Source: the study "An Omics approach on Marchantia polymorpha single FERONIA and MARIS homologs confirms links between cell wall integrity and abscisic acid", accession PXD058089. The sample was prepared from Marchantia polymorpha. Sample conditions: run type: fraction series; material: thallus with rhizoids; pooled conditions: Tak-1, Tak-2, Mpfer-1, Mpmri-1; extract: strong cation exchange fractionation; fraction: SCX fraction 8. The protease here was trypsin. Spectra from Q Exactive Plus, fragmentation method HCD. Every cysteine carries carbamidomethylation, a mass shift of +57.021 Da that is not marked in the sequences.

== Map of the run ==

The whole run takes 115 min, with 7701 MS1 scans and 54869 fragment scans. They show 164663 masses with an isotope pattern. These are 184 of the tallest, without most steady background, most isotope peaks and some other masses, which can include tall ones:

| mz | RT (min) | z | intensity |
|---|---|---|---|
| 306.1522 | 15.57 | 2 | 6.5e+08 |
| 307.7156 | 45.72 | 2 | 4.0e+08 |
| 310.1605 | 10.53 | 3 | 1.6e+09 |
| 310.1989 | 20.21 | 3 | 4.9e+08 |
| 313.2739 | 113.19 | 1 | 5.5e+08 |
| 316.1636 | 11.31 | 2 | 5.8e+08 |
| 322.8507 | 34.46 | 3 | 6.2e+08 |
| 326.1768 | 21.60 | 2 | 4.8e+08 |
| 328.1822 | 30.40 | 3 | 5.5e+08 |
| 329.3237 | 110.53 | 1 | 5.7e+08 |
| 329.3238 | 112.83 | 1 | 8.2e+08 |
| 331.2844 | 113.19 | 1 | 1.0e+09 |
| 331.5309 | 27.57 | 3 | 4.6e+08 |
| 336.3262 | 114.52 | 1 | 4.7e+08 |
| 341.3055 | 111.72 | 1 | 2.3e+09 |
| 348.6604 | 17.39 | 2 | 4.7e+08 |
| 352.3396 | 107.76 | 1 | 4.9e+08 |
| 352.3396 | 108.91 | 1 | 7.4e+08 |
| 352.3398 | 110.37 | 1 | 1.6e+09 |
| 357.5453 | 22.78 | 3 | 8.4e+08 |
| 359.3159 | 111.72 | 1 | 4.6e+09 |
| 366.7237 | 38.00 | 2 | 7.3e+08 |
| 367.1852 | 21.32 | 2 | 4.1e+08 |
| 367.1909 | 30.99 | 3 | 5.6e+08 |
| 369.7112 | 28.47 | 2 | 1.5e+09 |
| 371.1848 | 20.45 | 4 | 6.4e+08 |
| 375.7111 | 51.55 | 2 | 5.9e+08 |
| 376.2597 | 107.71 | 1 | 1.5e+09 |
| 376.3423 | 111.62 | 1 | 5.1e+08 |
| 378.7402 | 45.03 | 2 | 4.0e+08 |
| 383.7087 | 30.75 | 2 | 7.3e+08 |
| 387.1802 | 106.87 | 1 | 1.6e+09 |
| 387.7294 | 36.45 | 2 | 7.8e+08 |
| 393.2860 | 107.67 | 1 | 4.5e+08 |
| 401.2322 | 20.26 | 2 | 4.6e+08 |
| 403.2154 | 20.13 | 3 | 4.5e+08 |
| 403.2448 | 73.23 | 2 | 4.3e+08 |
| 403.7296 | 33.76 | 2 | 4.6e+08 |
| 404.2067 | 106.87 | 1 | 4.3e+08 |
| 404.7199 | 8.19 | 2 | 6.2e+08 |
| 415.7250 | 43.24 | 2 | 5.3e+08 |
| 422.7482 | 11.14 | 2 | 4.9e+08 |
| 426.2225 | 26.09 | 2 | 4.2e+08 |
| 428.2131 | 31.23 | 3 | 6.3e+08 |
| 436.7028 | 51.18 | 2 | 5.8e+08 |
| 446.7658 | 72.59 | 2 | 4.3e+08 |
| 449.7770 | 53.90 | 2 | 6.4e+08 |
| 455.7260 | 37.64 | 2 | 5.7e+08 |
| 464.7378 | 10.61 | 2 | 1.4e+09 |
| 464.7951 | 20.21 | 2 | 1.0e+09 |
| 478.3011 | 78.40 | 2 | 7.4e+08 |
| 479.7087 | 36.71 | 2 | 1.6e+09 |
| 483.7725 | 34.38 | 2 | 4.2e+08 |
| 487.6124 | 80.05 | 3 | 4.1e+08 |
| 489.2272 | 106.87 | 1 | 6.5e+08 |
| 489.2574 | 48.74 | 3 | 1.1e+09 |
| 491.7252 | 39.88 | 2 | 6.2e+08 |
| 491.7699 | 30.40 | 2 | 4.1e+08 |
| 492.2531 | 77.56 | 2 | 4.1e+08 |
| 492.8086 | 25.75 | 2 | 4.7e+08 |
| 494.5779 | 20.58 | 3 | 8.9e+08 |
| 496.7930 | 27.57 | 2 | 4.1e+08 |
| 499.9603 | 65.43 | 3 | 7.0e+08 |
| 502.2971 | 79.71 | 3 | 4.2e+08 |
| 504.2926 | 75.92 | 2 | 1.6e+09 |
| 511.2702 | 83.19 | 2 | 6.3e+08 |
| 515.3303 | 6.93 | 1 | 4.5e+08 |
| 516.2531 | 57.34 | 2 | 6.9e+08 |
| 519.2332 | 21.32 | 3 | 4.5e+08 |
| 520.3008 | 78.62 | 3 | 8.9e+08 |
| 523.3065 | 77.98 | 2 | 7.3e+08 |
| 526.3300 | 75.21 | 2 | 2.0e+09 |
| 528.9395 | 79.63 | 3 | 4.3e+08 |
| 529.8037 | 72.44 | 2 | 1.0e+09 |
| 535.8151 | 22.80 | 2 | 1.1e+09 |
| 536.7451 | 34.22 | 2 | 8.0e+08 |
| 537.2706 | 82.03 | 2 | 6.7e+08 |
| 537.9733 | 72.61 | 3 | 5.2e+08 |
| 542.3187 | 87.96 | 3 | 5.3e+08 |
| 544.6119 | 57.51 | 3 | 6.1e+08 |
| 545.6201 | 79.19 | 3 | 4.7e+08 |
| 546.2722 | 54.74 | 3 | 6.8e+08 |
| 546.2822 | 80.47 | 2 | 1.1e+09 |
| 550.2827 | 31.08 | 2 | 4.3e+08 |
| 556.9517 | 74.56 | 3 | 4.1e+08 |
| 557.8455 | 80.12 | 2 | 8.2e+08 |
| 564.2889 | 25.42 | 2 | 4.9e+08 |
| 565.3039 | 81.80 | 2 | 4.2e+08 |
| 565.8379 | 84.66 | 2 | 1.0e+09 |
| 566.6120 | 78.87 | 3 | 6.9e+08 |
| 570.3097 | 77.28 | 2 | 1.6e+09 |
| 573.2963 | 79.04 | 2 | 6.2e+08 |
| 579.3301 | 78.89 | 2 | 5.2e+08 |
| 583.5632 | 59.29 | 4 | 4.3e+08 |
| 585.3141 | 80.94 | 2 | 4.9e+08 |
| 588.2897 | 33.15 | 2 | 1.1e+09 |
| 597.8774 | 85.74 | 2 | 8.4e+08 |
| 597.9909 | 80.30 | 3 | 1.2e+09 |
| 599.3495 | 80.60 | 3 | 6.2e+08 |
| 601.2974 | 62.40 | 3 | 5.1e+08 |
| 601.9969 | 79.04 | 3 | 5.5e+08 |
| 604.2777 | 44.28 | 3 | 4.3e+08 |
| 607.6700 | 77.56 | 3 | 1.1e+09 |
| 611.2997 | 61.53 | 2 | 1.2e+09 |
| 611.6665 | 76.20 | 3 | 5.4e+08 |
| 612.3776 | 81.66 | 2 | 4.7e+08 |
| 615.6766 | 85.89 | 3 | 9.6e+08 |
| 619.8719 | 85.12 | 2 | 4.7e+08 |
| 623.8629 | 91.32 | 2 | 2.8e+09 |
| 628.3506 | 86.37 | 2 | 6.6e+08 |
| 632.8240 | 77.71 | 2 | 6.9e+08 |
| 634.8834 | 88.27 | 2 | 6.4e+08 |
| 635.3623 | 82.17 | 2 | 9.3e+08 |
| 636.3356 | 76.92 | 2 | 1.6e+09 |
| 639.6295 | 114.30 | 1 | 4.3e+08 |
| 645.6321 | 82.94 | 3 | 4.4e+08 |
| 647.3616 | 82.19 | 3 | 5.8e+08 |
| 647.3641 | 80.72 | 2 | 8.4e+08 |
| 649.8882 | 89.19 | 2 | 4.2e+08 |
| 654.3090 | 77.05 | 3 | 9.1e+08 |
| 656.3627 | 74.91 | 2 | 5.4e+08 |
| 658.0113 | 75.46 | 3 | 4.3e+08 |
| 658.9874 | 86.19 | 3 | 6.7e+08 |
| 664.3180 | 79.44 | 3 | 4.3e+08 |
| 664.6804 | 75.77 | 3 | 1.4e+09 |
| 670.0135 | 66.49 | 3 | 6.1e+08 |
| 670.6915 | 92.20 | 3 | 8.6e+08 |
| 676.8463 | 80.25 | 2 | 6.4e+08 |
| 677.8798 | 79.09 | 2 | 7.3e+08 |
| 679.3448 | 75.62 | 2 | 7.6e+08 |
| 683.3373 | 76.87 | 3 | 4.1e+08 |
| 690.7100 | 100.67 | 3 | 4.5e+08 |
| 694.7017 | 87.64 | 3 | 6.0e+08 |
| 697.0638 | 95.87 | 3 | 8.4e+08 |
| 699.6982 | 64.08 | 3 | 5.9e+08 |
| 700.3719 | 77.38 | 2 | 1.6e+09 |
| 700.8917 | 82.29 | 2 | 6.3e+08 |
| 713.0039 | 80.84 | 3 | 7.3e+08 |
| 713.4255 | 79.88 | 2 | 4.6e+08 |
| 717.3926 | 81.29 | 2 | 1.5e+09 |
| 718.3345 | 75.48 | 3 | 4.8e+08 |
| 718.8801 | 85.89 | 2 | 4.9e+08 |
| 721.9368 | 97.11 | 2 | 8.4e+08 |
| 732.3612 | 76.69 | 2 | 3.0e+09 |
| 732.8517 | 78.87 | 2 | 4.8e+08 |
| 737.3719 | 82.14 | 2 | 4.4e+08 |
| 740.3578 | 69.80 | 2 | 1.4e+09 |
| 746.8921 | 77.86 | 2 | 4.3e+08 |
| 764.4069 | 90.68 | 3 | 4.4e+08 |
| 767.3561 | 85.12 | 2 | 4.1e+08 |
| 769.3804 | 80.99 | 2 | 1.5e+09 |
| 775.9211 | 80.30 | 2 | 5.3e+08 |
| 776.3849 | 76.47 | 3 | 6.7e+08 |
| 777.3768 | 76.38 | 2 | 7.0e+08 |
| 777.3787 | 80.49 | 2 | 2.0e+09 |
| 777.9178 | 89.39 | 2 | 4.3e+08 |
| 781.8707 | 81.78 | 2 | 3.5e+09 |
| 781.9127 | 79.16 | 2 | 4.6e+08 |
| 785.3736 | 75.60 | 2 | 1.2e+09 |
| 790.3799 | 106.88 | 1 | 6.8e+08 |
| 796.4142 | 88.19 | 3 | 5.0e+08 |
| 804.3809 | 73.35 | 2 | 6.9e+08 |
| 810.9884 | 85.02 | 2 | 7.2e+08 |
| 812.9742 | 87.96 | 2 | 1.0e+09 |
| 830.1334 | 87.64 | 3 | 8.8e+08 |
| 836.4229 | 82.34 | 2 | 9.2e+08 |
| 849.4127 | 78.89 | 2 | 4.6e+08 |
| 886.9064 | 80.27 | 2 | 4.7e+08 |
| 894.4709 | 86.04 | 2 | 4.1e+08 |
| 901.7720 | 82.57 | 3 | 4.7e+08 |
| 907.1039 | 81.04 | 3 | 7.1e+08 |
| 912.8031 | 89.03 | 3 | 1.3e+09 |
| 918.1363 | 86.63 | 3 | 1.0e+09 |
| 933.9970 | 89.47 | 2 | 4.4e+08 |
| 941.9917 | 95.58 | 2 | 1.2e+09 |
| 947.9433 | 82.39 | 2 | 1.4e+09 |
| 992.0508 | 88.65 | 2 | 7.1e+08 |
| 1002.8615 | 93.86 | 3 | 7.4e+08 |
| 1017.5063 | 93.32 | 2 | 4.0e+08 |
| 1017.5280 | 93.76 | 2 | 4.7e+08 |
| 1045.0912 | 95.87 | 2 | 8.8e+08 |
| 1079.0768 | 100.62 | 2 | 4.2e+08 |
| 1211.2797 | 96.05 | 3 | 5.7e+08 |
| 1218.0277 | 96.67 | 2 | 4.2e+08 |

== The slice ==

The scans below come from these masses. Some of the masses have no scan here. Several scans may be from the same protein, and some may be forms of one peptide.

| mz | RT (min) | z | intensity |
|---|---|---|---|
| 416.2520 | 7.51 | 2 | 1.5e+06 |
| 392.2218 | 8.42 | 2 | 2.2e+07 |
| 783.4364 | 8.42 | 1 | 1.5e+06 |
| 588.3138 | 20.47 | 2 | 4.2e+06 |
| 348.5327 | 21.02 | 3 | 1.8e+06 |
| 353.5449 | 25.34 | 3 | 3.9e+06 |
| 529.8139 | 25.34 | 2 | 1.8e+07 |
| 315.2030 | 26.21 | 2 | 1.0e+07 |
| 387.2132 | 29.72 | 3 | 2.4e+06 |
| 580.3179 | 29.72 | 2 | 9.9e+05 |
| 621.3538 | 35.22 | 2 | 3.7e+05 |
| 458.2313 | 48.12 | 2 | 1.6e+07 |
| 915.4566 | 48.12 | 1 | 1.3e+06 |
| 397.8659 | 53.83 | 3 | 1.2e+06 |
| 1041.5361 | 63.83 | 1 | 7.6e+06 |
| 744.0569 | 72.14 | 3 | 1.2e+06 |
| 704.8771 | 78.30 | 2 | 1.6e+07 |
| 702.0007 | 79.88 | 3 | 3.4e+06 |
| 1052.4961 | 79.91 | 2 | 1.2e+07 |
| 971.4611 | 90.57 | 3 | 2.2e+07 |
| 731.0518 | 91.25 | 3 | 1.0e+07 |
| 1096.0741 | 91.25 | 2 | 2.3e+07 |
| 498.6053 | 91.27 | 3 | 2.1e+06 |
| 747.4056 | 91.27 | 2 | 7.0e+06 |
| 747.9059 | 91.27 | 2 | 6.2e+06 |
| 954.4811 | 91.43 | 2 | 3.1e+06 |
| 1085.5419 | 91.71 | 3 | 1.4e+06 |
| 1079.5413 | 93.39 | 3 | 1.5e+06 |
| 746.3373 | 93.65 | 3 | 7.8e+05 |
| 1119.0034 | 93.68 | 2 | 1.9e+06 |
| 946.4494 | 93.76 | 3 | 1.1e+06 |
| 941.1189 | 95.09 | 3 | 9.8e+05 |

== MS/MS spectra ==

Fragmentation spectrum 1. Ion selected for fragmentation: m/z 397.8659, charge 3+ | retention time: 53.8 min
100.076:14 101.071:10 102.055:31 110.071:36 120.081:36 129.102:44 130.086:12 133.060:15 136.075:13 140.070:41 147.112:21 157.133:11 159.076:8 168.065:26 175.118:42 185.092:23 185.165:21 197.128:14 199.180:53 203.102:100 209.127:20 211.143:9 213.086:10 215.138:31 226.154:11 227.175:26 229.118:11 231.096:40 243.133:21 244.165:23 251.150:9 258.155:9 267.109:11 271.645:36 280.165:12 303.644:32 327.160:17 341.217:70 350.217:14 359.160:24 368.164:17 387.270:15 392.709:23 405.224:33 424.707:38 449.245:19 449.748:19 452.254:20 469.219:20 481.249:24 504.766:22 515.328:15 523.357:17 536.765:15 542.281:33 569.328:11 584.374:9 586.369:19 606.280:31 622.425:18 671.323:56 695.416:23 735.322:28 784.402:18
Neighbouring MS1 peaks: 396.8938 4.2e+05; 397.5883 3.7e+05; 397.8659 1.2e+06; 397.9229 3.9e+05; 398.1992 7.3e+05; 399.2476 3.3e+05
Ions assigned: 175.118 is y1; 469.219 is y3; 606.280 is y4; 303.644 is y4++; 735.322 is y5; 368.164 is y5++; 424.707 is y6++; 481.249 is y7++; 231.096 is b2; 258.155 is y2-CH4SO; 405.224 is y3-CH4SO; 542.281 is y4-CH4SO; 271.645 is y4-CH4SO++; 671.323 is y5-CH4SO; 359.160 is y5-H2O++; 392.709 is y6-CH4SO++; 536.765 is y8-H2O++; 213.086 is b2-H2O; 203.102 is a2; 102.055 is imm(E); 110.071 is imm(H); 120.081 is imm(F)
ID: TELLEHFM(+15.99)R - high

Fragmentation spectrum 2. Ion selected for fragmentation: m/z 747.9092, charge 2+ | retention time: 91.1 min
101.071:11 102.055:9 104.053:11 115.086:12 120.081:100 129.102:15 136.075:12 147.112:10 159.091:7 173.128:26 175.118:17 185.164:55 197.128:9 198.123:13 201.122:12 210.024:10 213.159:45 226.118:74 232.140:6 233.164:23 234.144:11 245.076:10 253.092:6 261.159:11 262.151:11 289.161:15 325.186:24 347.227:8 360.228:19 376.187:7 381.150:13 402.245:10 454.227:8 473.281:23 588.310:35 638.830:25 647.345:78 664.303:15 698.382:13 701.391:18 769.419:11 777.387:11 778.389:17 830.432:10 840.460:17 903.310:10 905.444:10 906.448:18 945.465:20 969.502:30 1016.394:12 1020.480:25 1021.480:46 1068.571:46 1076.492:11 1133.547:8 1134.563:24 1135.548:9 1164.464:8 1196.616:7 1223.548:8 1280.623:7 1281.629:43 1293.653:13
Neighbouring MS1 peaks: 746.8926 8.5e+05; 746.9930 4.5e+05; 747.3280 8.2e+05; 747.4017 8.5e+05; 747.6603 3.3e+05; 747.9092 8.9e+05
Ions assigned: 147.112 is y1; 234.144 is y2; 347.227 is y3; 698.382 is y6; 769.419 is y7; 840.460 is y8; 969.502 is y9; 1068.571 is y10; 1196.616 is y11; 647.345 is y12++; 201.122 is b2; 129.102 is y1-H2O; 638.830 is y12-NH3++; 173.128 is a2; 325.186 is int. PQV; 454.227 is int. PQVE; 101.071 is imm(Q); 102.055 is imm(E); 120.081 is imm(F)
ID: SIPQVEAAFGFLSK picked at isotope +1 - fairly high

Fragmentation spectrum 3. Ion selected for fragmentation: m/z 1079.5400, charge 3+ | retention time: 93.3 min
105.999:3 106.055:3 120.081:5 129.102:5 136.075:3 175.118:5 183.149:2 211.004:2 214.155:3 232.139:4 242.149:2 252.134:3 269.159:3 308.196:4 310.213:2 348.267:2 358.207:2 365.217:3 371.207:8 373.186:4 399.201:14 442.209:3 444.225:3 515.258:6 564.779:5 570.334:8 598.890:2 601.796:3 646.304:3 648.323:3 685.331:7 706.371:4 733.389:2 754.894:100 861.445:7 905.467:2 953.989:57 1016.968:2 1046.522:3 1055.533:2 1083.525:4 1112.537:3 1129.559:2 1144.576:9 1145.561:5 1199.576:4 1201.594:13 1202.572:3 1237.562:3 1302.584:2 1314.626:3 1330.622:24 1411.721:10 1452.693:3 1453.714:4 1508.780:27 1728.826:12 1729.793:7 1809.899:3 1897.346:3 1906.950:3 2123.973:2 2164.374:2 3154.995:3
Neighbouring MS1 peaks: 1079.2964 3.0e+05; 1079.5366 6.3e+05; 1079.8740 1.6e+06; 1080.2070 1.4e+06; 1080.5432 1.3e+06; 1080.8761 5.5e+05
Ions assigned: 175.118 is y1; 232.139 is y2; 570.334 is y5; 733.389 is y6; 861.445 is y7; 1144.576 is y10; 1201.594 is y11; 1411.721 is y13; 706.371 is y13++; 1508.780 is y14; 754.894 is y14++; 1809.899 is y17; 905.467 is y17++; 1906.950 is y18; 953.989 is y18++; 685.331 is b7; 564.779 is b11++; 1199.576 is b12; 1330.622 is b13; 1728.826 is b17; 515.258 is y9-H2O++; 1046.522 is y20-NH3++; 1145.561 is y22-H2O++; 214.155 is int. QL-CO; 242.149 is int. QL; 252.134 is int. PPG; 308.196 is int. PPL; 365.217 is int. PPLG; 373.186 is int. PFQ; 399.201 is int. PPGF; 442.209 is int. PMGGV; 444.225 is int. PFQA; 646.304 is int. PFQAAM; 120.081 is imm(F); 136.075 is imm(Y)
ID: DKPMGGVPFQAAMPPGFPPLGPADQYPQLGR - fairly high

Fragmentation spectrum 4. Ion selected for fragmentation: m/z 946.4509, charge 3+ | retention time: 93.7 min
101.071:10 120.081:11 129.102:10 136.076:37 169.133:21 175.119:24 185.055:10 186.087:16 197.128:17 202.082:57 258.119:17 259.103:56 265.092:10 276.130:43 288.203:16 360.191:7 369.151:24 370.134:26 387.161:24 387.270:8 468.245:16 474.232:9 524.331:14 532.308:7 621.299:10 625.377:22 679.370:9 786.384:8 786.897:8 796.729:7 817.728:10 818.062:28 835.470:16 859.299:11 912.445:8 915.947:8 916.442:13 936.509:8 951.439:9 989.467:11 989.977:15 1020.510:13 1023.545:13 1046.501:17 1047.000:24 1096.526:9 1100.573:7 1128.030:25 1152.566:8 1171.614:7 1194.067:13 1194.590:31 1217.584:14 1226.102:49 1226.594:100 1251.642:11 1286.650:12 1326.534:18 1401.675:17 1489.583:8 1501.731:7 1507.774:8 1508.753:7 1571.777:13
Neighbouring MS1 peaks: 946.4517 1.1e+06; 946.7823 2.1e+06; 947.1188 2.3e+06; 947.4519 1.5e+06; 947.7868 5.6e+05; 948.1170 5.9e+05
Ions assigned: 175.119 is y1; 288.203 is y2; 387.270 is y3; 524.331 is y4; 625.377 is y5; 1100.573 is y9; 1171.614 is y10; 1286.650 is y11; 1401.675 is y12; 1571.777 is y14; 915.947 is y16++; 989.467 is y17++; 1046.501 is y18++; 1128.030 is y19++; 1226.102 is y21++; 202.082 is b2; 259.103 is b3; 387.161 is b4; 835.470 is y7-NH3; 1507.774 is y14-CH4SO; 1217.584 is y21-NH3++; 185.055 is b2-NH3; 369.151 is b4-H2O; 370.134 is b4-NH3; 169.133 is int. PV-CO; 186.087 is int. GQ; 197.128 is int. PV; 360.191 is int. PVY; 474.232 is int. PVYN; 621.299 is int. PVYNF; 101.071 is imm(Q); 120.081 is imm(F); 136.076 is imm(Y); 916.442 is y16++ iso1; 989.977 is y17++ iso1; 1047.000 is y18++ iso1; 1226.594 is y21++ iso1
ID: SNGQPVYNFCVAVDDATM(+15.99)NITHVIR - high

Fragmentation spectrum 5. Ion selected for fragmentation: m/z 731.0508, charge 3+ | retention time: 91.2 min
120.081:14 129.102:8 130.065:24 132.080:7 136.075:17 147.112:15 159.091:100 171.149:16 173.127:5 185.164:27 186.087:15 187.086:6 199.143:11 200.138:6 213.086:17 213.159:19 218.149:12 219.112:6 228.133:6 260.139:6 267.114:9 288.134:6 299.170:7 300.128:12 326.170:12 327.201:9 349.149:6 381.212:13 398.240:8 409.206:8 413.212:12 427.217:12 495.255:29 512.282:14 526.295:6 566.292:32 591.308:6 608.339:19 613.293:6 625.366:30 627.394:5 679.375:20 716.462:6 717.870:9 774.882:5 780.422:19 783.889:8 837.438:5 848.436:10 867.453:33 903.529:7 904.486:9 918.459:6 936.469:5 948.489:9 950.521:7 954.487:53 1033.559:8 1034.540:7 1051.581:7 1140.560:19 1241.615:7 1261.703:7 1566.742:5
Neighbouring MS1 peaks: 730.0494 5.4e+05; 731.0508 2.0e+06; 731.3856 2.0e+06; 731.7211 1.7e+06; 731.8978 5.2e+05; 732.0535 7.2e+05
Ions assigned: 147.112 is y1; 218.149 is y2; 381.212 is y3; 495.255 is y4; 566.292 is y5; 679.375 is y6; 780.422 is y7; 867.453 is y8; 954.487 is y9; 1140.560 is y10; 1241.615 is y11; 783.889 is y14++; 213.159 is b2; 327.201 is b3; 398.240 is b4; 512.282 is b5; 625.366 is b6; 837.438 is b8; 950.521 is b9; 1051.581 is b10; 129.102 is y1-H2O; 200.138 is y2-H2O; 936.469 is y9-H2O; 774.882 is y14-H2O++; 608.339 is b6-NH3; 1033.559 is b10-H2O; 1034.540 is b10-NH3; 185.164 is a2; 186.087 is int. NA; 213.086 is int. PD; 228.133 is int. LN; 260.139 is int. TW-CO; 288.134 is int. TW; 299.170 is int. LNA; 300.128 is int. NAN; 326.170 is int. IPD; 349.149 is int. ANY; 413.212 is int. LNAN; 427.217 is int. PDLT; 613.293 is int. PDLTW; 136.075 is imm(Y); 159.091 is imm(W)
ID: VLNANIPDLTWSSTLANYAK - high

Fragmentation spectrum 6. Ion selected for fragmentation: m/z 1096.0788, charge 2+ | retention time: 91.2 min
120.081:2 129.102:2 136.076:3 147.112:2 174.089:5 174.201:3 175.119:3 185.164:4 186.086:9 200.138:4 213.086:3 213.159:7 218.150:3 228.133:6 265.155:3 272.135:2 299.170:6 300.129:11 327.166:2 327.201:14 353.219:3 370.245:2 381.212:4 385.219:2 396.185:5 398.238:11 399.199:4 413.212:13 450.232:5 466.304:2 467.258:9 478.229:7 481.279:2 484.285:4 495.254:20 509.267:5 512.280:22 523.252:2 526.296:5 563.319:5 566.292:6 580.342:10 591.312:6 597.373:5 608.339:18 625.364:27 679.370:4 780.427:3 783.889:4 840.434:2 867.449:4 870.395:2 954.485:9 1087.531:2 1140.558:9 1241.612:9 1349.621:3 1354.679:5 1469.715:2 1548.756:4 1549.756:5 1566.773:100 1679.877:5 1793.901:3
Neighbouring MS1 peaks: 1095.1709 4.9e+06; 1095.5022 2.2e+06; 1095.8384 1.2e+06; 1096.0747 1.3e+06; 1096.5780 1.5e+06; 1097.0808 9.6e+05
The same neutral mass as scan 5, in a different charge state and at about the same time. Recurring here: scan 5's y5, y6, y7, y8, y9, y10, y11 and y14++.
Ions assigned: 147.112 is y1; 218.150 is y2; 381.212 is y3; 495.254 is y4; 566.292 is y5; 679.370 is y6; 780.427 is y7; 867.449 is y8; 954.485 is y9; 1140.558 is y10; 1241.612 is y11; 1469.715 is y13; 1566.773 is y14; 783.889 is y14++; 840.434 is y15++; 1793.901 is y16; 213.159 is b2; 327.201 is b3; 398.238 is b4; 512.280 is b5; 625.364 is b6; 129.102 is y1-H2O; 200.138 is y2-H2O; 478.229 is y4-NH3; 1548.756 is y14-H2O; 1549.756 is y14-NH3; 608.339 is b6-NH3; 185.164 is a2; 370.245 is a4; 484.285 is a5; 597.373 is a6; 186.086 is int. NA; 213.086 is int. PD; 228.133 is int. LN; 299.170 is int. LNA; 300.129 is int. NAN; 413.212 is int. LNAN; 136.076 is imm(Y)
ID: VLNANIPDLTWSSTLANYAK - high

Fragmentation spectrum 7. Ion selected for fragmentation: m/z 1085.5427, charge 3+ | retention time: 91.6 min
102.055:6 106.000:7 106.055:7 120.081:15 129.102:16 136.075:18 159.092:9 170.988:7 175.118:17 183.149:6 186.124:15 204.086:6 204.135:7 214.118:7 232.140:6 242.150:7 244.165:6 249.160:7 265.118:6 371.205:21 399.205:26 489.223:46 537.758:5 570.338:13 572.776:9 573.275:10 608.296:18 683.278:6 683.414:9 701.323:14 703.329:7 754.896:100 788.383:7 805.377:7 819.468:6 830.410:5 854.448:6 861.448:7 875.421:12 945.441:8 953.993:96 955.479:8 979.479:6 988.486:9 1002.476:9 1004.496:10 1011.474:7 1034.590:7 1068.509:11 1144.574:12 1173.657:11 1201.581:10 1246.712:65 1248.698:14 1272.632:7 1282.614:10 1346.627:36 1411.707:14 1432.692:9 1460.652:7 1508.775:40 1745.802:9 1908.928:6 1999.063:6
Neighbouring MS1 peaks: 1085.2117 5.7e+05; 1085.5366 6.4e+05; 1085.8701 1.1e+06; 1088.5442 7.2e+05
Ions assigned: 175.118 is y1; 232.140 is y2; 570.338 is y5; 861.448 is y7; 1144.574 is y10; 1201.581 is y11; 1411.707 is y13; 1508.775 is y14; 754.896 is y14++; 953.993 is y18++; 701.323 is b7; 945.441 is b9; 572.776 is b11++; 608.296 is b12++; 1346.627 is b13; 214.118 is int. GGV; 242.150 is int. QL; 399.205 is int. PPGF; 120.081 is imm(F); 136.075 is imm(Y); 573.275 is b11++ iso1
ID: DKPM(+15.99)GGVPFQAAMPPGFPPLGPADQYPQLGR picked at isotope +2 - fairly high

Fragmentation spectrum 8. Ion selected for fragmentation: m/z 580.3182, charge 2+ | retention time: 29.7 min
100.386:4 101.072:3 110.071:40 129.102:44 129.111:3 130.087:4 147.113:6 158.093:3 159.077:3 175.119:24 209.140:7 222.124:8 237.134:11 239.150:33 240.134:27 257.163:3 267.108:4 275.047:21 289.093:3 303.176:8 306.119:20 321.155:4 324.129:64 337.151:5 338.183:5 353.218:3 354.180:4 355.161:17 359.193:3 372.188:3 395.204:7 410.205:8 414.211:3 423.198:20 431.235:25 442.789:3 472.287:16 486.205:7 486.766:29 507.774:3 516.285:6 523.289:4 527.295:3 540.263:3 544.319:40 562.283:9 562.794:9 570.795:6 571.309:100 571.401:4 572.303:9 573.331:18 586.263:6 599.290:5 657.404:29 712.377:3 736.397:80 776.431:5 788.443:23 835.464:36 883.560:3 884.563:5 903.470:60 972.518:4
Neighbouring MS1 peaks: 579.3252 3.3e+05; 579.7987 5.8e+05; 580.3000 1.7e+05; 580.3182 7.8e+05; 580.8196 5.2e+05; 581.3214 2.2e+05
Ions assigned: 175.119 is y1; 303.176 is y2; 431.235 is y3; 544.319 is y4; 657.404 is y5; 788.443 is y6; 903.470 is y7; 516.285 is y8++; 257.163 is b2; 372.188 is b3; 158.093 is y1-NH3; 414.211 is y3-NH3; 527.295 is y4-NH3; 507.774 is y8-NH3++; 239.150 is b2-H2O; 240.134 is b2-NH3; 354.180 is b3-H2O; 355.161 is b3-NH3; 486.205 is b4-NH3; 599.290 is b5-NH3; 101.072 is a1; 571.309 is p-H2O++
ID: QKDMLLQQR - high
Probably mixed in: GEHVYTPVTR (2+), giving 324.129 is b3; 423.198 is b4; 472.287 is y4; 573.331 is y5; 586.263 is b5; 736.397 is y6; 835.464 is y7; 972.518 is y8

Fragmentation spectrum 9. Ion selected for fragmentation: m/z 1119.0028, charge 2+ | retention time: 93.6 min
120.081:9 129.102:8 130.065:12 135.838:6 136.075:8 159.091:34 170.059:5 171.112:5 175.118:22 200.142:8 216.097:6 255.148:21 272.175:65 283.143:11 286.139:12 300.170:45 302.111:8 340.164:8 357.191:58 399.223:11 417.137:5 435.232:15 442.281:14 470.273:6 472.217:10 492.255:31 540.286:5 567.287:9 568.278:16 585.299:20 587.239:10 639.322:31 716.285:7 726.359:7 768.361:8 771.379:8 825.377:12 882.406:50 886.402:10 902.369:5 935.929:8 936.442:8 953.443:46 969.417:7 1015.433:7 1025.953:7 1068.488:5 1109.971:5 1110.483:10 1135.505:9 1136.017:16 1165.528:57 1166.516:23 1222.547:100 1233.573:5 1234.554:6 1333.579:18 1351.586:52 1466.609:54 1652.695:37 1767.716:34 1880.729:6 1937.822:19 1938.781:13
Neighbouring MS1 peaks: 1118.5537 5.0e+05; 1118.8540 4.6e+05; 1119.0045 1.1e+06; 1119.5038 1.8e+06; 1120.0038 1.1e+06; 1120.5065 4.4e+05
Ions assigned: 175.118 is y1; 435.232 is y3; 492.255 is y4; 639.322 is y5; 768.361 is y6; 825.377 is y7; 882.406 is y8; 953.443 is y9; 1165.528 is y11; 1222.547 is y12; 1351.586 is y13; 1466.609 is y14; 1652.695 is y15; 1767.716 is y16; 1937.822 is y18; 969.417 is y18++; 1025.953 is y19++; 300.170 is b2; 357.191 is b3; 470.273 is b4; 585.299 is b5; 771.379 is b6; 886.402 is b7; 1015.433 is b8; 1333.579 is y13-H2O; 567.287 is b5-H2O; 272.175 is a2; 442.281 is a4; 1110.483 is p-NH3++; 171.112 is int. LG; 286.139 is int. GLD; 302.111 is int. DW; 399.223 is int. LGLD; 417.137 is int. DWD; 472.217 is int. GLDW; 120.081 is imm(F); 136.075 is imm(Y); 159.091 is imm(W)
ID: WLGLDWDEGPDAGGEFGPYR - high

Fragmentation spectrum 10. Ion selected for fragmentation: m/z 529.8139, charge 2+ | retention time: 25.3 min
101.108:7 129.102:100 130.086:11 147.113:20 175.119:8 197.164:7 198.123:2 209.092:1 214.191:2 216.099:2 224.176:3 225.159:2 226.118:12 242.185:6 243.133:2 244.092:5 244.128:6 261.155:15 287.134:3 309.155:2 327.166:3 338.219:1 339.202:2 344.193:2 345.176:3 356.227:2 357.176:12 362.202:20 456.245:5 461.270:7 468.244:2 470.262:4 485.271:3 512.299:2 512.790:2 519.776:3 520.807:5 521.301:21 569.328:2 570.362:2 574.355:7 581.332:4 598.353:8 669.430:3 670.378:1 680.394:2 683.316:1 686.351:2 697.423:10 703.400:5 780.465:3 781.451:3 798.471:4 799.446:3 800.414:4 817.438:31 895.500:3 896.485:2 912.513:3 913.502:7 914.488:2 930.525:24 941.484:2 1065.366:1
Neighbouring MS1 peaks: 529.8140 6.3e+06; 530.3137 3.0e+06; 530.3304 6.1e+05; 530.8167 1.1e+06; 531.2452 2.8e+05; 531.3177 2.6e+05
Ions assigned: 147.113 is y1; 261.155 is y2; 362.202 is y3; 461.270 is y4; 574.355 is y5; 703.400 is y6; 817.438 is y7; 930.525 is y8; 242.185 is b2; 356.227 is b3; 485.271 is b4; 598.353 is b5; 697.423 is b6; 798.471 is b7; 912.513 is b8; 129.102 is y1-H2O; 130.086 is y1-NH3; 244.128 is y2-NH3; 344.193 is y3-H2O; 345.176 is y3-NH3; 800.414 is y7-NH3; 913.502 is y8-NH3; 224.176 is b2-H2O; 225.159 is b2-NH3; 338.219 is b3-H2O; 339.202 is b3-NH3; 468.244 is b4-NH3; 581.332 is b5-NH3; 680.394 is b6-NH3; 780.465 is b7-H2O; 781.451 is b7-NH3; 101.108 is a1; 214.191 is a2; 570.362 is a5; 669.430 is a6; 520.807 is p-H2O++; 521.301 is p-NH3++; 216.099 is int. TN; 243.133 is int. EL; 244.092 is int. NE; 357.176 is int. LNE; 456.245 is int. NELV; 470.262 is int. LNEL
ID: KLNELVTNK - high

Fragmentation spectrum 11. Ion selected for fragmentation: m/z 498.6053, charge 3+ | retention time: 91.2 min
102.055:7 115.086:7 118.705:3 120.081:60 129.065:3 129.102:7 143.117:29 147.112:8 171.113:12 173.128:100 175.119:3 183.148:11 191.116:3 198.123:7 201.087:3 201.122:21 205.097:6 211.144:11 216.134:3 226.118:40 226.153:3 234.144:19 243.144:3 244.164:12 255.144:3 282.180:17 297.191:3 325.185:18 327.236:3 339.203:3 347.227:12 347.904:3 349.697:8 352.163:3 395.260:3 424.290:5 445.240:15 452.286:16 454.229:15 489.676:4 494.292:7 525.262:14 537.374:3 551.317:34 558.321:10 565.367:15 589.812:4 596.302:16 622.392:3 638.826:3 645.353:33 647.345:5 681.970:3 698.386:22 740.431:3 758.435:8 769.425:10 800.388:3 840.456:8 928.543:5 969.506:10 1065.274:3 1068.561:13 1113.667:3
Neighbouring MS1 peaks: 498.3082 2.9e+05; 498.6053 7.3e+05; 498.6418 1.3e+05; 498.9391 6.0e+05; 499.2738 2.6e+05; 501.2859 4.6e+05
Ions assigned: 147.112 is y1; 234.144 is y2; 347.227 is y3; 494.292 is y4; 551.317 is y5; 698.386 is y6; 349.697 is y6++; 769.425 is y7; 840.456 is y8; 969.506 is y9; 1068.561 is y10; 647.345 is y12++; 201.122 is b2; 129.102 is y1-H2O; 216.134 is y2-H2O; 589.812 is y11-H2O++; 638.826 is y12-NH3++; 173.128 is a2; 183.148 is int. IP-CO; 198.123 is int. PQ-CO; 201.087 is int. EA; 205.097 is int. FG; 211.144 is int. IP; 226.118 is int. PQ; 325.185 is int. PQV; 339.203 is int. IPQ; 352.163 is int. FGF; 454.229 is int. PQVE; 525.262 is int. PQVEA; 596.302 is int. PQVEAA; 102.055 is imm(E); 120.081 is imm(F)
ID: SIPQVEAAFGFLSK - high
Probably mixed in: AVPLALGILSISNPK (3+), giving 171.113 is b2; 244.164 is y2; 445.240 is y4; 452.286 is b5; 558.321 is y5; 565.367 is b6; 622.392 is b7; 645.353 is y6; 758.435 is y7; 928.543 is y9

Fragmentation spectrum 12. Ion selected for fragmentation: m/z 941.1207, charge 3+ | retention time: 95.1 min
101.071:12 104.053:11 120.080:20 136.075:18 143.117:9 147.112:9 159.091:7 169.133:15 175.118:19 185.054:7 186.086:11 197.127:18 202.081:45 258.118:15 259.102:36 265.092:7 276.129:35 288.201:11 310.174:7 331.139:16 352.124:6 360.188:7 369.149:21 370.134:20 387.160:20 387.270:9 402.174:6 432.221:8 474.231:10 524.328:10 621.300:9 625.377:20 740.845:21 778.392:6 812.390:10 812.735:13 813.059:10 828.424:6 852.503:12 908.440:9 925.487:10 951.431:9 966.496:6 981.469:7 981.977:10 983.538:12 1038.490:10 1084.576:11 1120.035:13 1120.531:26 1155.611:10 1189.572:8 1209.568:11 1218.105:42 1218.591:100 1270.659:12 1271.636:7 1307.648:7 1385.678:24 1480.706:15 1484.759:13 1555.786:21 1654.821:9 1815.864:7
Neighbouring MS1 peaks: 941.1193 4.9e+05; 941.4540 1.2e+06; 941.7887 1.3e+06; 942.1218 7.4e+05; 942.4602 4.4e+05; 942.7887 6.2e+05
Compared with scan 4, the neutral mass is about 15.99 Da lighter. Recurring here: that scan's b2, b3, b4, y1, y2, y3, y4 and y5. Shifted by that mass: scan 4's y9 to 1084.576, y10 to 1155.611, y11 to 1270.659, y12 to 1385.678, y14 to 1555.786.
Ions assigned: 175.118 is y1; 288.201 is y2; 387.270 is y3; 524.328 is y4; 625.377 is y5; 852.503 is y7; 983.538 is y8; 1084.576 is y9; 1155.611 is y10; 1270.659 is y11; 1385.678 is y12; 1484.759 is y13; 1555.786 is y14; 778.392 is y14++; 981.469 is y17++; 1038.490 is y18++; 1120.035 is y19++; 1218.105 is y21++; 202.081 is b2; 259.102 is b3; 387.160 is b4; 1209.568 is y21-NH3++; 185.054 is b2-NH3; 369.149 is b4-H2O; 370.134 is b4-NH3; 169.133 is int. PV-CO; 186.086 is int. GQ; 197.127 is int. PV; 331.139 is int. CVA; 360.188 is int. PVY; 474.231 is int. PVYN; 621.300 is int. PVYNF; 101.071 is imm(Q); 104.053 is imm(M); 120.080 is imm(F); 136.075 is imm(Y); 981.977 is y17++ iso1; 1120.531 is y19++ iso1
ID: SNGQPVYNFCVAVDDATMNITHVIR - high

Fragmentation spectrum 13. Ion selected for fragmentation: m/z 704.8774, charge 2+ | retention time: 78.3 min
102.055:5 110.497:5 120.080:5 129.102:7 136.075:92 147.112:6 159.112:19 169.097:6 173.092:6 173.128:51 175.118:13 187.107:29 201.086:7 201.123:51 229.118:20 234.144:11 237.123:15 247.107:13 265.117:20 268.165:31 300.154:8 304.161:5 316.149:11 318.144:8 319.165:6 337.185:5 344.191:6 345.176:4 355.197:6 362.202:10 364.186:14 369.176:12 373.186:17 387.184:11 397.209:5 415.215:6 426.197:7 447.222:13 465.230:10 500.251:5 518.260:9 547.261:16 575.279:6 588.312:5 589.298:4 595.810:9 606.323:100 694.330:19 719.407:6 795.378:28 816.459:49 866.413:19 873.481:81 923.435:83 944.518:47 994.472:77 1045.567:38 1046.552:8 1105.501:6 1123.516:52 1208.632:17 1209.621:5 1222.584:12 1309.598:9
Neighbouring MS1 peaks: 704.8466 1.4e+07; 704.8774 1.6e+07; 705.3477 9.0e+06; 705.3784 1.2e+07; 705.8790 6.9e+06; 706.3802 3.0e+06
Ions assigned: 147.112 is y1; 234.144 is y2; 362.202 is y3; 606.323 is y5; 719.407 is y6; 816.459 is y7; 873.481 is y8; 944.518 is y9; 1045.567 is y10; 1208.632 is y11; 201.123 is b2; 364.186 is b3; 465.230 is b4; 129.102 is y1-H2O; 344.191 is y3-H2O; 345.176 is y3-NH3; 588.312 is y5-H2O; 589.298 is y5-NH3; 595.810 is y11-H2O++; 447.222 is b4-H2O; 518.260 is b5-H2O; 575.279 is b6-H2O; 173.128 is a2; 173.092 is int. TA; 237.123 is int. YT-CO; 247.107 is int. YT-H2O; 265.117 is int. YT; 268.165 is int. GPL; 373.186 is int. PFQ; 120.080 is imm(F); 136.075 is imm(Y)
ID: SLYTAGPLPFQSK - high
Probably mixed in: VSVEAGATFGWER (2+), giving 175.118 is y1; 187.107 is b2; 304.161 is y2; 415.215 is b4; 547.261 is y4; 694.330 is y5; 795.378 is y6; 866.413 is y7; 923.435 is y8; 994.472 is y9; 1123.516 is y10; 1222.584 is y11

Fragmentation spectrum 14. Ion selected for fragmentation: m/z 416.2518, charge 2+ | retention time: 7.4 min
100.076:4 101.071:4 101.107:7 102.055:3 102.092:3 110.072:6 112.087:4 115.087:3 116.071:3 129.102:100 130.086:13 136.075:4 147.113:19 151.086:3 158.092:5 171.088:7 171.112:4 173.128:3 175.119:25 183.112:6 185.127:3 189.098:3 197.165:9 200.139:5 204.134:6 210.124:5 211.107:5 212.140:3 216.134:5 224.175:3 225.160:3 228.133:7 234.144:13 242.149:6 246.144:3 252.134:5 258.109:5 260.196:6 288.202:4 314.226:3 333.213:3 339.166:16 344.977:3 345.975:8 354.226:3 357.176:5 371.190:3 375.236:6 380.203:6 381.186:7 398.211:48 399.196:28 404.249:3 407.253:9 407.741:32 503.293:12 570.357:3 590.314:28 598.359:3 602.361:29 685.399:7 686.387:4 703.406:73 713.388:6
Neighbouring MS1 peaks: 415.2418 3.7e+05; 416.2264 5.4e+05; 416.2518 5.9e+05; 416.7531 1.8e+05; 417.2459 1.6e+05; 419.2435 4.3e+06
Ions assigned: 147.113 is y1; 234.144 is y2; 333.213 is y3; 404.249 is y4; 590.314 is y6; 703.406 is y7; 598.359 is b6; 685.399 is b7; 129.102 is y1-H2O; 130.086 is y1-NH3; 216.134 is y2-H2O; 224.175 is b2-H2O; 225.160 is b2-NH3; 101.107 is a1; 570.357 is a6; 407.253 is p-H2O++; 407.741 is p-NH3++; 258.109 is int. GEA; 357.176 is int. GEAV; 371.190 is int. LGEA; 102.055 is imm(E)
ID: KLGEAVSK - high

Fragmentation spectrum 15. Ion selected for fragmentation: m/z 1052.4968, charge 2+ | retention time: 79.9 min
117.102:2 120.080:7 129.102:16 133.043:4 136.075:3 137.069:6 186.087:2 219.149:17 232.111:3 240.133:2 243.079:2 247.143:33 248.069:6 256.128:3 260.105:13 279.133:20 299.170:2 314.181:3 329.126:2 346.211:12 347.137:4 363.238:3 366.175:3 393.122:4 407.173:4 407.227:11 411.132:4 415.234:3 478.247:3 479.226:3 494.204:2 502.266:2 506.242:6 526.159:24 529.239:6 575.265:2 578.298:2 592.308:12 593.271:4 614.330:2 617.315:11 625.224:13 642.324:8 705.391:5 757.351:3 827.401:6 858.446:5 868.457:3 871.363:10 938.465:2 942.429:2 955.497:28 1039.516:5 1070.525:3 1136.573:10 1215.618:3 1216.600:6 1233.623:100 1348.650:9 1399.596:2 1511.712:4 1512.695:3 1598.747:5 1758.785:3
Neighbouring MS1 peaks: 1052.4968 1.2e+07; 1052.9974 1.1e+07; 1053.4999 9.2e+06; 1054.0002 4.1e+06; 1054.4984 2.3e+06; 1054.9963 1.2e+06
Ions assigned: 279.133 is y2; 407.227 is y3; 592.308 is y5; 705.391 is y6; 868.457 is y7; 1039.516 is y9; 1136.573 is y10; 1233.623 is y11; 617.315 is y11++; 1348.650 is y12; 1511.712 is y13; 1598.747 is y14; 1758.785 is y15; 247.143 is b2; 346.211 is b3; 506.242 is b4; 593.271 is b5; 871.363 is b7; 1399.596 is b12; 1216.600 is y11-NH3; 575.265 is b5-H2O; 219.149 is a2; 478.247 is a4; 186.087 is int. GQ; 232.111 is int. VC-CO; 248.069 is int. CS; 260.105 is int. VC; 299.170 is int. IGQ; 314.181 is int. GQK; 329.126 is int. VCS-H2O; 347.137 is int. VCS; 366.175 is int. PPGN; 393.122 is int. CSY-H2O; 411.132 is int. CSY; 526.159 is int. CSYD; 529.239 is int. PPGNY; 642.324 is int. PPGNYI; 120.080 is imm(F); 133.043 is imm(C(cam)); 136.075 is imm(Y)
ID: FVVCSYDPPGNYIGQKPY - high

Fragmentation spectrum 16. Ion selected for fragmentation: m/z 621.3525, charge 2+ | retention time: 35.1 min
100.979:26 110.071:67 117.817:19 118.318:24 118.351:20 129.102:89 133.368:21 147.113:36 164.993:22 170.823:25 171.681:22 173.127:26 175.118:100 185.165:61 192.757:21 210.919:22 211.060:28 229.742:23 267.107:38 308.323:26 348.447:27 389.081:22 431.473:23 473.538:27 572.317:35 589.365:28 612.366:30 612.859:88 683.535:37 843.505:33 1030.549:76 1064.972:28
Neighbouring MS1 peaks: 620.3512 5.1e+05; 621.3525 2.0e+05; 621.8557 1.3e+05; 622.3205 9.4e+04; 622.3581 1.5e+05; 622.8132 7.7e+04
Ions assigned: -
ID: no reliable match

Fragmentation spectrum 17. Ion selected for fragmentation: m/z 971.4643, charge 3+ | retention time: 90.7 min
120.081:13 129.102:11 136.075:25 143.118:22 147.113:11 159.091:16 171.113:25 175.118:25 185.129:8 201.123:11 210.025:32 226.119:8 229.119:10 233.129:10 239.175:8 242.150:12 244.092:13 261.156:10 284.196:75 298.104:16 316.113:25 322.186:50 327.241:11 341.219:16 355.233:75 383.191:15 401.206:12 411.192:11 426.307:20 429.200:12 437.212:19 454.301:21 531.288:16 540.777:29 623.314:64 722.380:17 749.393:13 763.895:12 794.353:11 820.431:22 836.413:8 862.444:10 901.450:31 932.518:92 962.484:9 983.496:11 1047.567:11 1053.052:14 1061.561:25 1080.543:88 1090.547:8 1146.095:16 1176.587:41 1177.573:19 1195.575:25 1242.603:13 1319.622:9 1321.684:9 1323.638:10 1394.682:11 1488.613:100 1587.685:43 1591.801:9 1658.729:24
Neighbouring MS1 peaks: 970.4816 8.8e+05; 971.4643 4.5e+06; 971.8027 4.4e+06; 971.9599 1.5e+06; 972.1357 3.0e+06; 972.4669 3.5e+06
Ions assigned: 175.118 is y1; 749.393 is y6; 820.431 is y7; 983.496 is y8; 1080.543 is y9; 540.777 is y9++; 1195.575 is y10; 1323.638 is y11; 1394.682 is y12; 1242.603 is y21++; 316.113 is b3; 429.200 is b4; 1177.573 is y10-H2O; 298.104 is b3-H2O; 411.192 is b4-H2O; 401.206 is a4; 355.233 is int. ILQ; 120.081 is imm(F); 136.075 is imm(Y)
ID: EADILQTVYHNAYAQDPYAQEFGIR - fairly high

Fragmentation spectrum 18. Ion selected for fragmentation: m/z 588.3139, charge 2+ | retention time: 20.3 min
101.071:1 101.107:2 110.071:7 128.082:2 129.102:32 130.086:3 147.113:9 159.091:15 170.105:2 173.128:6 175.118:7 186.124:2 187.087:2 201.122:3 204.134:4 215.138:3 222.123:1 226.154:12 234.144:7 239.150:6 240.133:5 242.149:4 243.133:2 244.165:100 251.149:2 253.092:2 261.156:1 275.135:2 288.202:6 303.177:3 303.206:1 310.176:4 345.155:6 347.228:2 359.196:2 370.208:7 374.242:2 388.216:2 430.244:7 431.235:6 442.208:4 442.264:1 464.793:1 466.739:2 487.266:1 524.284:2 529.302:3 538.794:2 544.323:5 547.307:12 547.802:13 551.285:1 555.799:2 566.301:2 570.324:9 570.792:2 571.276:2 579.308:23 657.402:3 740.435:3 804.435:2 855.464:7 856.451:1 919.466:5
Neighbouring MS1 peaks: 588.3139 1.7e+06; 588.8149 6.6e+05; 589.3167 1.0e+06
Relative to scan 8, this peptide measures about 15.99 Da heavier. Shared peaks include scan 8's y1, y2, y3, y4 and y5. Shifted by that mass, divided by the ion's charge: scan 8's y6 to 804.435, y7 to 919.466, y8++ to 524.284.
Ions assigned: 175.118 is y1; 303.177 is y2; 431.235 is y3; 544.323 is y4; 657.402 is y5; 804.435 is y6; 919.466 is y7; 524.284 is y8++; 740.435 is y6-CH4SO; 855.464 is y7-CH4SO; 239.150 is b2-H2O; 240.133 is b2-NH3; 101.071 is a1; 579.308 is p-H2O++; 101.107 is imm(K)
ID: QKDM(+15.99)LLQQR - high

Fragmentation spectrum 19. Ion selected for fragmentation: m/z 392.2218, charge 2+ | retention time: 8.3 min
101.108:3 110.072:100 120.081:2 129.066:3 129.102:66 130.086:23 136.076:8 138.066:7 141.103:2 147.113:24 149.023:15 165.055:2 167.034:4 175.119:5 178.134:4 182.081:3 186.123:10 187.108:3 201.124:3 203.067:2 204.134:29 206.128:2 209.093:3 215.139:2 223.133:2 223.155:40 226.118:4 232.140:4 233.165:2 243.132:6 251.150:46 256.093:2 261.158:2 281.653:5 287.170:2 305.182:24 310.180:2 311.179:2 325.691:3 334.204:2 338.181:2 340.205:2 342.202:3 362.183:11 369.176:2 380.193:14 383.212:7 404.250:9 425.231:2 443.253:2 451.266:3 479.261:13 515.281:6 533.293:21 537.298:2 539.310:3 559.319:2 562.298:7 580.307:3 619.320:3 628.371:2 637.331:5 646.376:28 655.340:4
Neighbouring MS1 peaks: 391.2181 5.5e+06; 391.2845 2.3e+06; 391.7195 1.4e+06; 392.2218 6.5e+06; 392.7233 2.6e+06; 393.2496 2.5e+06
Ions assigned: 147.113 is y1; 204.134 is y2; 305.182 is y3; 404.250 is y4; 533.293 is y5; 646.376 is y6; 251.150 is b2; 380.193 is b3; 479.261 is b4; 580.307 is b5; 637.331 is b6; 129.102 is y1-H2O; 130.086 is y1-NH3; 186.123 is y2-H2O; 187.108 is y2-NH3; 287.170 is y3-H2O; 515.281 is y5-H2O; 628.371 is y6-H2O; 362.183 is b3-H2O; 562.298 is b5-H2O; 281.653 is b5-H2O++; 619.320 is b6-H2O; 223.155 is a2; 451.266 is a4; 383.212 is p-H2O++; 201.124 is int. VT; 215.139 is int. LE-CO; 243.132 is int. LE; 342.202 is int. LEV; 443.253 is int. LEVT; 101.108 is imm(K); 110.072 is imm(H)
ID: HLEVTGK - high

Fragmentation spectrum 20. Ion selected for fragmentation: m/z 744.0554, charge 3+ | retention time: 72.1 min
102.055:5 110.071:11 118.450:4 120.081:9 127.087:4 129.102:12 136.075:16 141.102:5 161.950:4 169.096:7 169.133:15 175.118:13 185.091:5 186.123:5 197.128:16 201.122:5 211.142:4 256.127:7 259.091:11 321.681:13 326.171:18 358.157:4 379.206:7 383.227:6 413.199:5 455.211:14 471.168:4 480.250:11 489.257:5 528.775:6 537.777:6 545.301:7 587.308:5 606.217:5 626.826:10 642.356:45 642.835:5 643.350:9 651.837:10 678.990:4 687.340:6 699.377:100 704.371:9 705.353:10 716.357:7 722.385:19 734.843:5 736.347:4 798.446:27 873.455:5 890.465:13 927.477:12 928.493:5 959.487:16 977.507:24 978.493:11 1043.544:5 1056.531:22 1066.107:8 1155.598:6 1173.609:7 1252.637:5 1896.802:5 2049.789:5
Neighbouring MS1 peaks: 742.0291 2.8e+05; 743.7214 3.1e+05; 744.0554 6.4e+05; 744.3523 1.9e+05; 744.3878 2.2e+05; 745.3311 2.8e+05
Ions assigned: 175.118 is y1; 186.123 is y3++; 545.301 is y5; 642.356 is y6; 321.681 is y6++; 699.377 is y7; 798.446 is y8; 927.477 is y9; 1056.531 is y10; 528.775 is y10++; 1155.598 is y11; 1252.637 is y12; 626.826 is y12++; 379.206 is b3; 722.385 is b6; 890.465 is b8; 977.507 is b9; 489.257 is b9++; 537.777 is b10++; 1173.609 is b11; 587.308 is b11++; 651.837 is b12++; 716.357 is b13++; 978.493 is b19++; 704.371 is b6-H2O; 705.353 is b6-NH3; 873.455 is b8-NH3; 959.487 is b9-H2O; 480.250 is b9-H2O++; 642.835 is b12-H2O++; 141.102 is int. PA-CO; 169.096 is int. PA; 169.133 is int. PV-CO; 185.091 is int. SP; 197.128 is int. PV; 256.127 is int. PAS; 259.091 is int. EE; 326.171 is int. PVE; 358.157 is int. VEE; 413.199 is int. SPVE; 455.211 is int. PVEE; 102.055 is imm(E); 110.071 is imm(H)
ID: QLHITEPASPVEEVGPSSPVR picked at isotope +1 - high

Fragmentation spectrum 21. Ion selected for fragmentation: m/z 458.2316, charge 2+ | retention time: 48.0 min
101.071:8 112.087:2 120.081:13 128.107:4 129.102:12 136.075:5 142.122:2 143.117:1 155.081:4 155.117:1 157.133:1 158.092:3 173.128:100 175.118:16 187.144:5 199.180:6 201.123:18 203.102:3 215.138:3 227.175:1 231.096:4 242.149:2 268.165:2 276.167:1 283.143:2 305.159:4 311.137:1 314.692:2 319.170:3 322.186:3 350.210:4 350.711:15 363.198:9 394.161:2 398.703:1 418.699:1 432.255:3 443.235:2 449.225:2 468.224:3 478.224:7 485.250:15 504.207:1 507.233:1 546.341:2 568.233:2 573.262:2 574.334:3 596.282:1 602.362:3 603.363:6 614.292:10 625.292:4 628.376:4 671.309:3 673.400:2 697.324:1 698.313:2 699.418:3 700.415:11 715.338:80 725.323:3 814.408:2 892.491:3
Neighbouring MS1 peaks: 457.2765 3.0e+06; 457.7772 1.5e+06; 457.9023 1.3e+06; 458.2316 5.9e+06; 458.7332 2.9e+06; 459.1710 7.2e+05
Ions assigned: 175.118 is y1; 322.186 is y2; 485.250 is y3; 614.292 is y4; 715.338 is y5; 814.408 is y6; 201.123 is b2; 158.092 is y1-NH3; 305.159 is y2-NH3; 468.224 is y3-NH3; 596.282 is y4-H2O; 697.324 is y5-H2O; 698.313 is y5-NH3; 398.703 is y6-H2O++; 173.128 is a2; 449.225 is p-H2O++; 203.102 is int. TE-CO; 231.096 is int. TE; 283.143 is int. YF-CO; 311.137 is int. YF; 394.161 is int. TEY; 112.087 is imm(R-NH3); 120.081 is imm(F); 136.075 is imm(Y)
ID: TVTEYFR - high

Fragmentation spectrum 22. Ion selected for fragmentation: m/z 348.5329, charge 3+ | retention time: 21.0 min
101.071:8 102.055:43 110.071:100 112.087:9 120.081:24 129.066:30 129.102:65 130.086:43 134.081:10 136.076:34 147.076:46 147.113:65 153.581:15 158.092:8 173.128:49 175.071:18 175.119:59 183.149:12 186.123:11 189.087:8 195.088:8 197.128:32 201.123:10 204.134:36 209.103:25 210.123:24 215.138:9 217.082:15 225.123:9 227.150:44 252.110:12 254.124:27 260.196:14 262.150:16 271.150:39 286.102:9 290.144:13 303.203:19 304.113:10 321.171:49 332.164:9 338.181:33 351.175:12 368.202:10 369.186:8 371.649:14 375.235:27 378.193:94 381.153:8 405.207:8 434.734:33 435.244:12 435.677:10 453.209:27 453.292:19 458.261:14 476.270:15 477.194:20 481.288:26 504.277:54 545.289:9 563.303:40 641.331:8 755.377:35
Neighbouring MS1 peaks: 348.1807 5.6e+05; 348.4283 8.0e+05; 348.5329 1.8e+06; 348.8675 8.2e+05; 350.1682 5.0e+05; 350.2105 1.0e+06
Ions assigned: 147.113 is y1; 260.196 is y2; 476.270 is y4; 563.303 is y5; 271.150 is b2; 368.202 is b3; 481.288 is b4; 129.102 is y1-H2O; 130.086 is y1-NH3; 458.261 is y4-H2O; 545.289 is y5-H2O; 254.124 is b2-NH3; 351.175 is b3-NH3; 453.292 is a4; 102.055 is imm(E); 112.087 is imm(R-NH3)
ID: NRPISESLK - high
Probably mixed in: SSLGGHEISR (3+), giving 175.071 is b2; 175.119 is y1; 262.150 is y2; 375.235 is y3; 504.277 is y4; 641.331 is y5; 755.377 is y7

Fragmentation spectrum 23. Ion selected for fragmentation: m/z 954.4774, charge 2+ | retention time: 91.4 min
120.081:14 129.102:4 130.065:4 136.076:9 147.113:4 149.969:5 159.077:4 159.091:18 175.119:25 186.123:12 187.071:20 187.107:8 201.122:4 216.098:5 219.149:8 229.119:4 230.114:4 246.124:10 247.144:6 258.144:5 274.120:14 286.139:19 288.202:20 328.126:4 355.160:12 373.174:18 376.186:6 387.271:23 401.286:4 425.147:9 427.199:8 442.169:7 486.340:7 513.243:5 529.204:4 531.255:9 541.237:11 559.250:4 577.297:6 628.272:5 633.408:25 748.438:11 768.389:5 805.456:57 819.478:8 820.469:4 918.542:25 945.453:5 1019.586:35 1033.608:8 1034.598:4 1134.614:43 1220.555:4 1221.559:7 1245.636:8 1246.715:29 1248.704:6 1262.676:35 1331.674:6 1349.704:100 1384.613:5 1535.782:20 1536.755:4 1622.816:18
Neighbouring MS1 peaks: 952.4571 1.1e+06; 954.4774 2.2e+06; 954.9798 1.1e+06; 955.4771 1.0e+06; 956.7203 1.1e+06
Ions assigned: 175.119 is y1; 288.202 is y2; 387.271 is y3; 486.340 is y4; 633.408 is y5; 748.438 is y6; 805.456 is y7; 918.542 is y8; 1019.586 is y9; 1134.614 is y10; 1262.676 is y11; 1349.704 is y12; 1535.782 is y13; 768.389 is y13++; 1622.816 is y14; 187.071 is b2; 286.139 is b3; 373.174 is b4; 559.250 is b5; 1245.636 is y11-NH3; 355.160 is b4-H2O; 541.237 is b5-H2O; 628.272 is b6-H2O; 159.077 is a2; 258.144 is a3; 531.255 is a5; 187.107 is int. VS; 201.122 is int. EV-CO; 216.098 is int. SQ; 219.149 is int. FV-CO; 229.119 is int. EV; 246.124 is int. SW-CO; 247.144 is int. FV; 274.120 is int. SW; 120.081 is imm(F); 159.091 is imm(W)
ID: GEVSWSQDTLGDFVVLR - high

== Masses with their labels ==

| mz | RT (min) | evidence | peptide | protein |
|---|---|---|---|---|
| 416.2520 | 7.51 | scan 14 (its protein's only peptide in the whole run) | KLGEAVSK | FAD-binding FR-type domain-containing protein (A0A176VYE3) (rests on one peptide) |
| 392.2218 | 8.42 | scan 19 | HLEVTGK | glutamine--tRNA ligase (A0A176VVR5) |
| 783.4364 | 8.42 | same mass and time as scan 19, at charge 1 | HLEVTGK | glutamine--tRNA ligase (A0A176VVR5) |
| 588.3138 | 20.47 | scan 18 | QKDM(+15.99)LLQQR | glutamine--tRNA ligase (A0A176VVR5) |
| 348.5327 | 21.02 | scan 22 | NRPISESLK | glutamine--tRNA ligase (A0A176VVR5) |
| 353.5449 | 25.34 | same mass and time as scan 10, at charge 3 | KLNELVTNK | glutamine--tRNA ligase (A0A176VVR5) |
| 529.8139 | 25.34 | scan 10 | KLNELVTNK | glutamine--tRNA ligase (A0A176VVR5) |
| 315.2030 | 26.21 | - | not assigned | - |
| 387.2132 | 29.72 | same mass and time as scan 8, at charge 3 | QKDMLLQQR | glutamine--tRNA ligase (A0A176VVR5) |
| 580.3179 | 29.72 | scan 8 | QKDMLLQQR | glutamine--tRNA ligase (A0A176VVR5) |
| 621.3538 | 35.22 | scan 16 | not assigned | - |
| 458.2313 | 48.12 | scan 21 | TVTEYFR | Uncharacterized protein (A0AAF6ARF9) |
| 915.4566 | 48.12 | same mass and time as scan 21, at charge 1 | TVTEYFR | Uncharacterized protein (A0AAF6ARF9) |
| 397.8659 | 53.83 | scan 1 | TELLEHFM(+15.99)R | glutamine--tRNA ligase (A0A176VVR5) |
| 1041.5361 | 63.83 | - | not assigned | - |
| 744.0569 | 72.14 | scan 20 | QLHITEPASPVEEVGPSSPVR picked at isotope +1 | Uncharacterized protein (A0AAF6ARF9) |
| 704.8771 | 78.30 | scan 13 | SLYTAGPLPFQSK | Uncharacterized protein (A0AAF6ARF9) |
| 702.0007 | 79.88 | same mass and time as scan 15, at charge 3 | FVVCSYDPPGNYIGQKPY | SCP domain-containing protein (A0A176VBE3) |
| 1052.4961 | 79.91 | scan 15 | FVVCSYDPPGNYIGQKPY | SCP domain-containing protein (A0A176VBE3) |
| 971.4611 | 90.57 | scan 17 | EADILQTVYHNAYAQDPYAQEFGIR | Uncharacterized protein (A0AAF6ARF9) |
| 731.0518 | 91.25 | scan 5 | VLNANIPDLTWSSTLANYAK | SCP domain-containing protein (A0A176VBE3) |
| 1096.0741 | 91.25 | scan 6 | VLNANIPDLTWSSTLANYAK | SCP domain-containing protein (A0A176VBE3) |
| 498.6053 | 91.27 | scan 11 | SIPQVEAAFGFLSK | glutamine--tRNA ligase (A0A176VVR5) |
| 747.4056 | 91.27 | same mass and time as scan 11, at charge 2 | SIPQVEAAFGFLSK | glutamine--tRNA ligase (A0A176VVR5) |
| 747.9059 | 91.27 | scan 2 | SIPQVEAAFGFLSK picked at isotope +1 | glutamine--tRNA ligase (A0A176VVR5) |
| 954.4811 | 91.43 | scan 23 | GEVSWSQDTLGDFVVLR | glutamate--tRNA ligase (A0A176VFJ1) |
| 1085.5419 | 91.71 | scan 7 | DKPM(+15.99)GGVPFQAAMPPGFPPLGPADQYPQLGR picked at isotope +2 | Uncharacterized protein (A0AAF6ARF9) |
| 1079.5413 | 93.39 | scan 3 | DKPMGGVPFQAAMPPGFPPLGPADQYPQLGR | Uncharacterized protein (A0AAF6ARF9) |
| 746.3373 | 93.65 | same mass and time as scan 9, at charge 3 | WLGLDWDEGPDAGGEFGPYR | glutamate--tRNA ligase (A0A176VFJ1) |
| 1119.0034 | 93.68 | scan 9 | WLGLDWDEGPDAGGEFGPYR | glutamate--tRNA ligase (A0A176VFJ1) |
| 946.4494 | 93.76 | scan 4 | SNGQPVYNFCVAVDDATM(+15.99)NITHVIR | glutamate--tRNA ligase (A0A176VFJ1) |
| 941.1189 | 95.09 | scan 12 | SNGQPVYNFCVAVDDATMNITHVIR | glutamate--tRNA ligase (A0A176VFJ1) |

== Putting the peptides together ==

- Scans 1, 2, 8, 10, 11, 18, 19 and 22: 6 peptides of glutamine--tRNA ligase (AXG93_1615s1570, A0A176VVR5). These scans cover residues 94-107, 144-152, 278-284, 401-409, 525-533 and 577-585 of its 809 residues.
- Scans 3, 7, 13, 17, 20 and 21: 5 peptides of Uncharacterized protein (Mp_1g18110, A0AAF6ARF9). These scans cover residues 141-171, 206-226, 312-324, 518-524 and 587-611 of its 1109 residues.
- Scans 4, 9, 12 and 23: 3 peptides of glutamate--tRNA ligase (AXG93_1923s1220, A0A176VFJ1). These scans cover residues 155-174 and 263-304 of its 611 residues.
- Scans 5, 6 and 15: 2 peptides of SCP domain-containing protein (AXG93_406s1220, A0A176VBE3). These scans cover residues 78-97 and 184-201 of its 201 residues.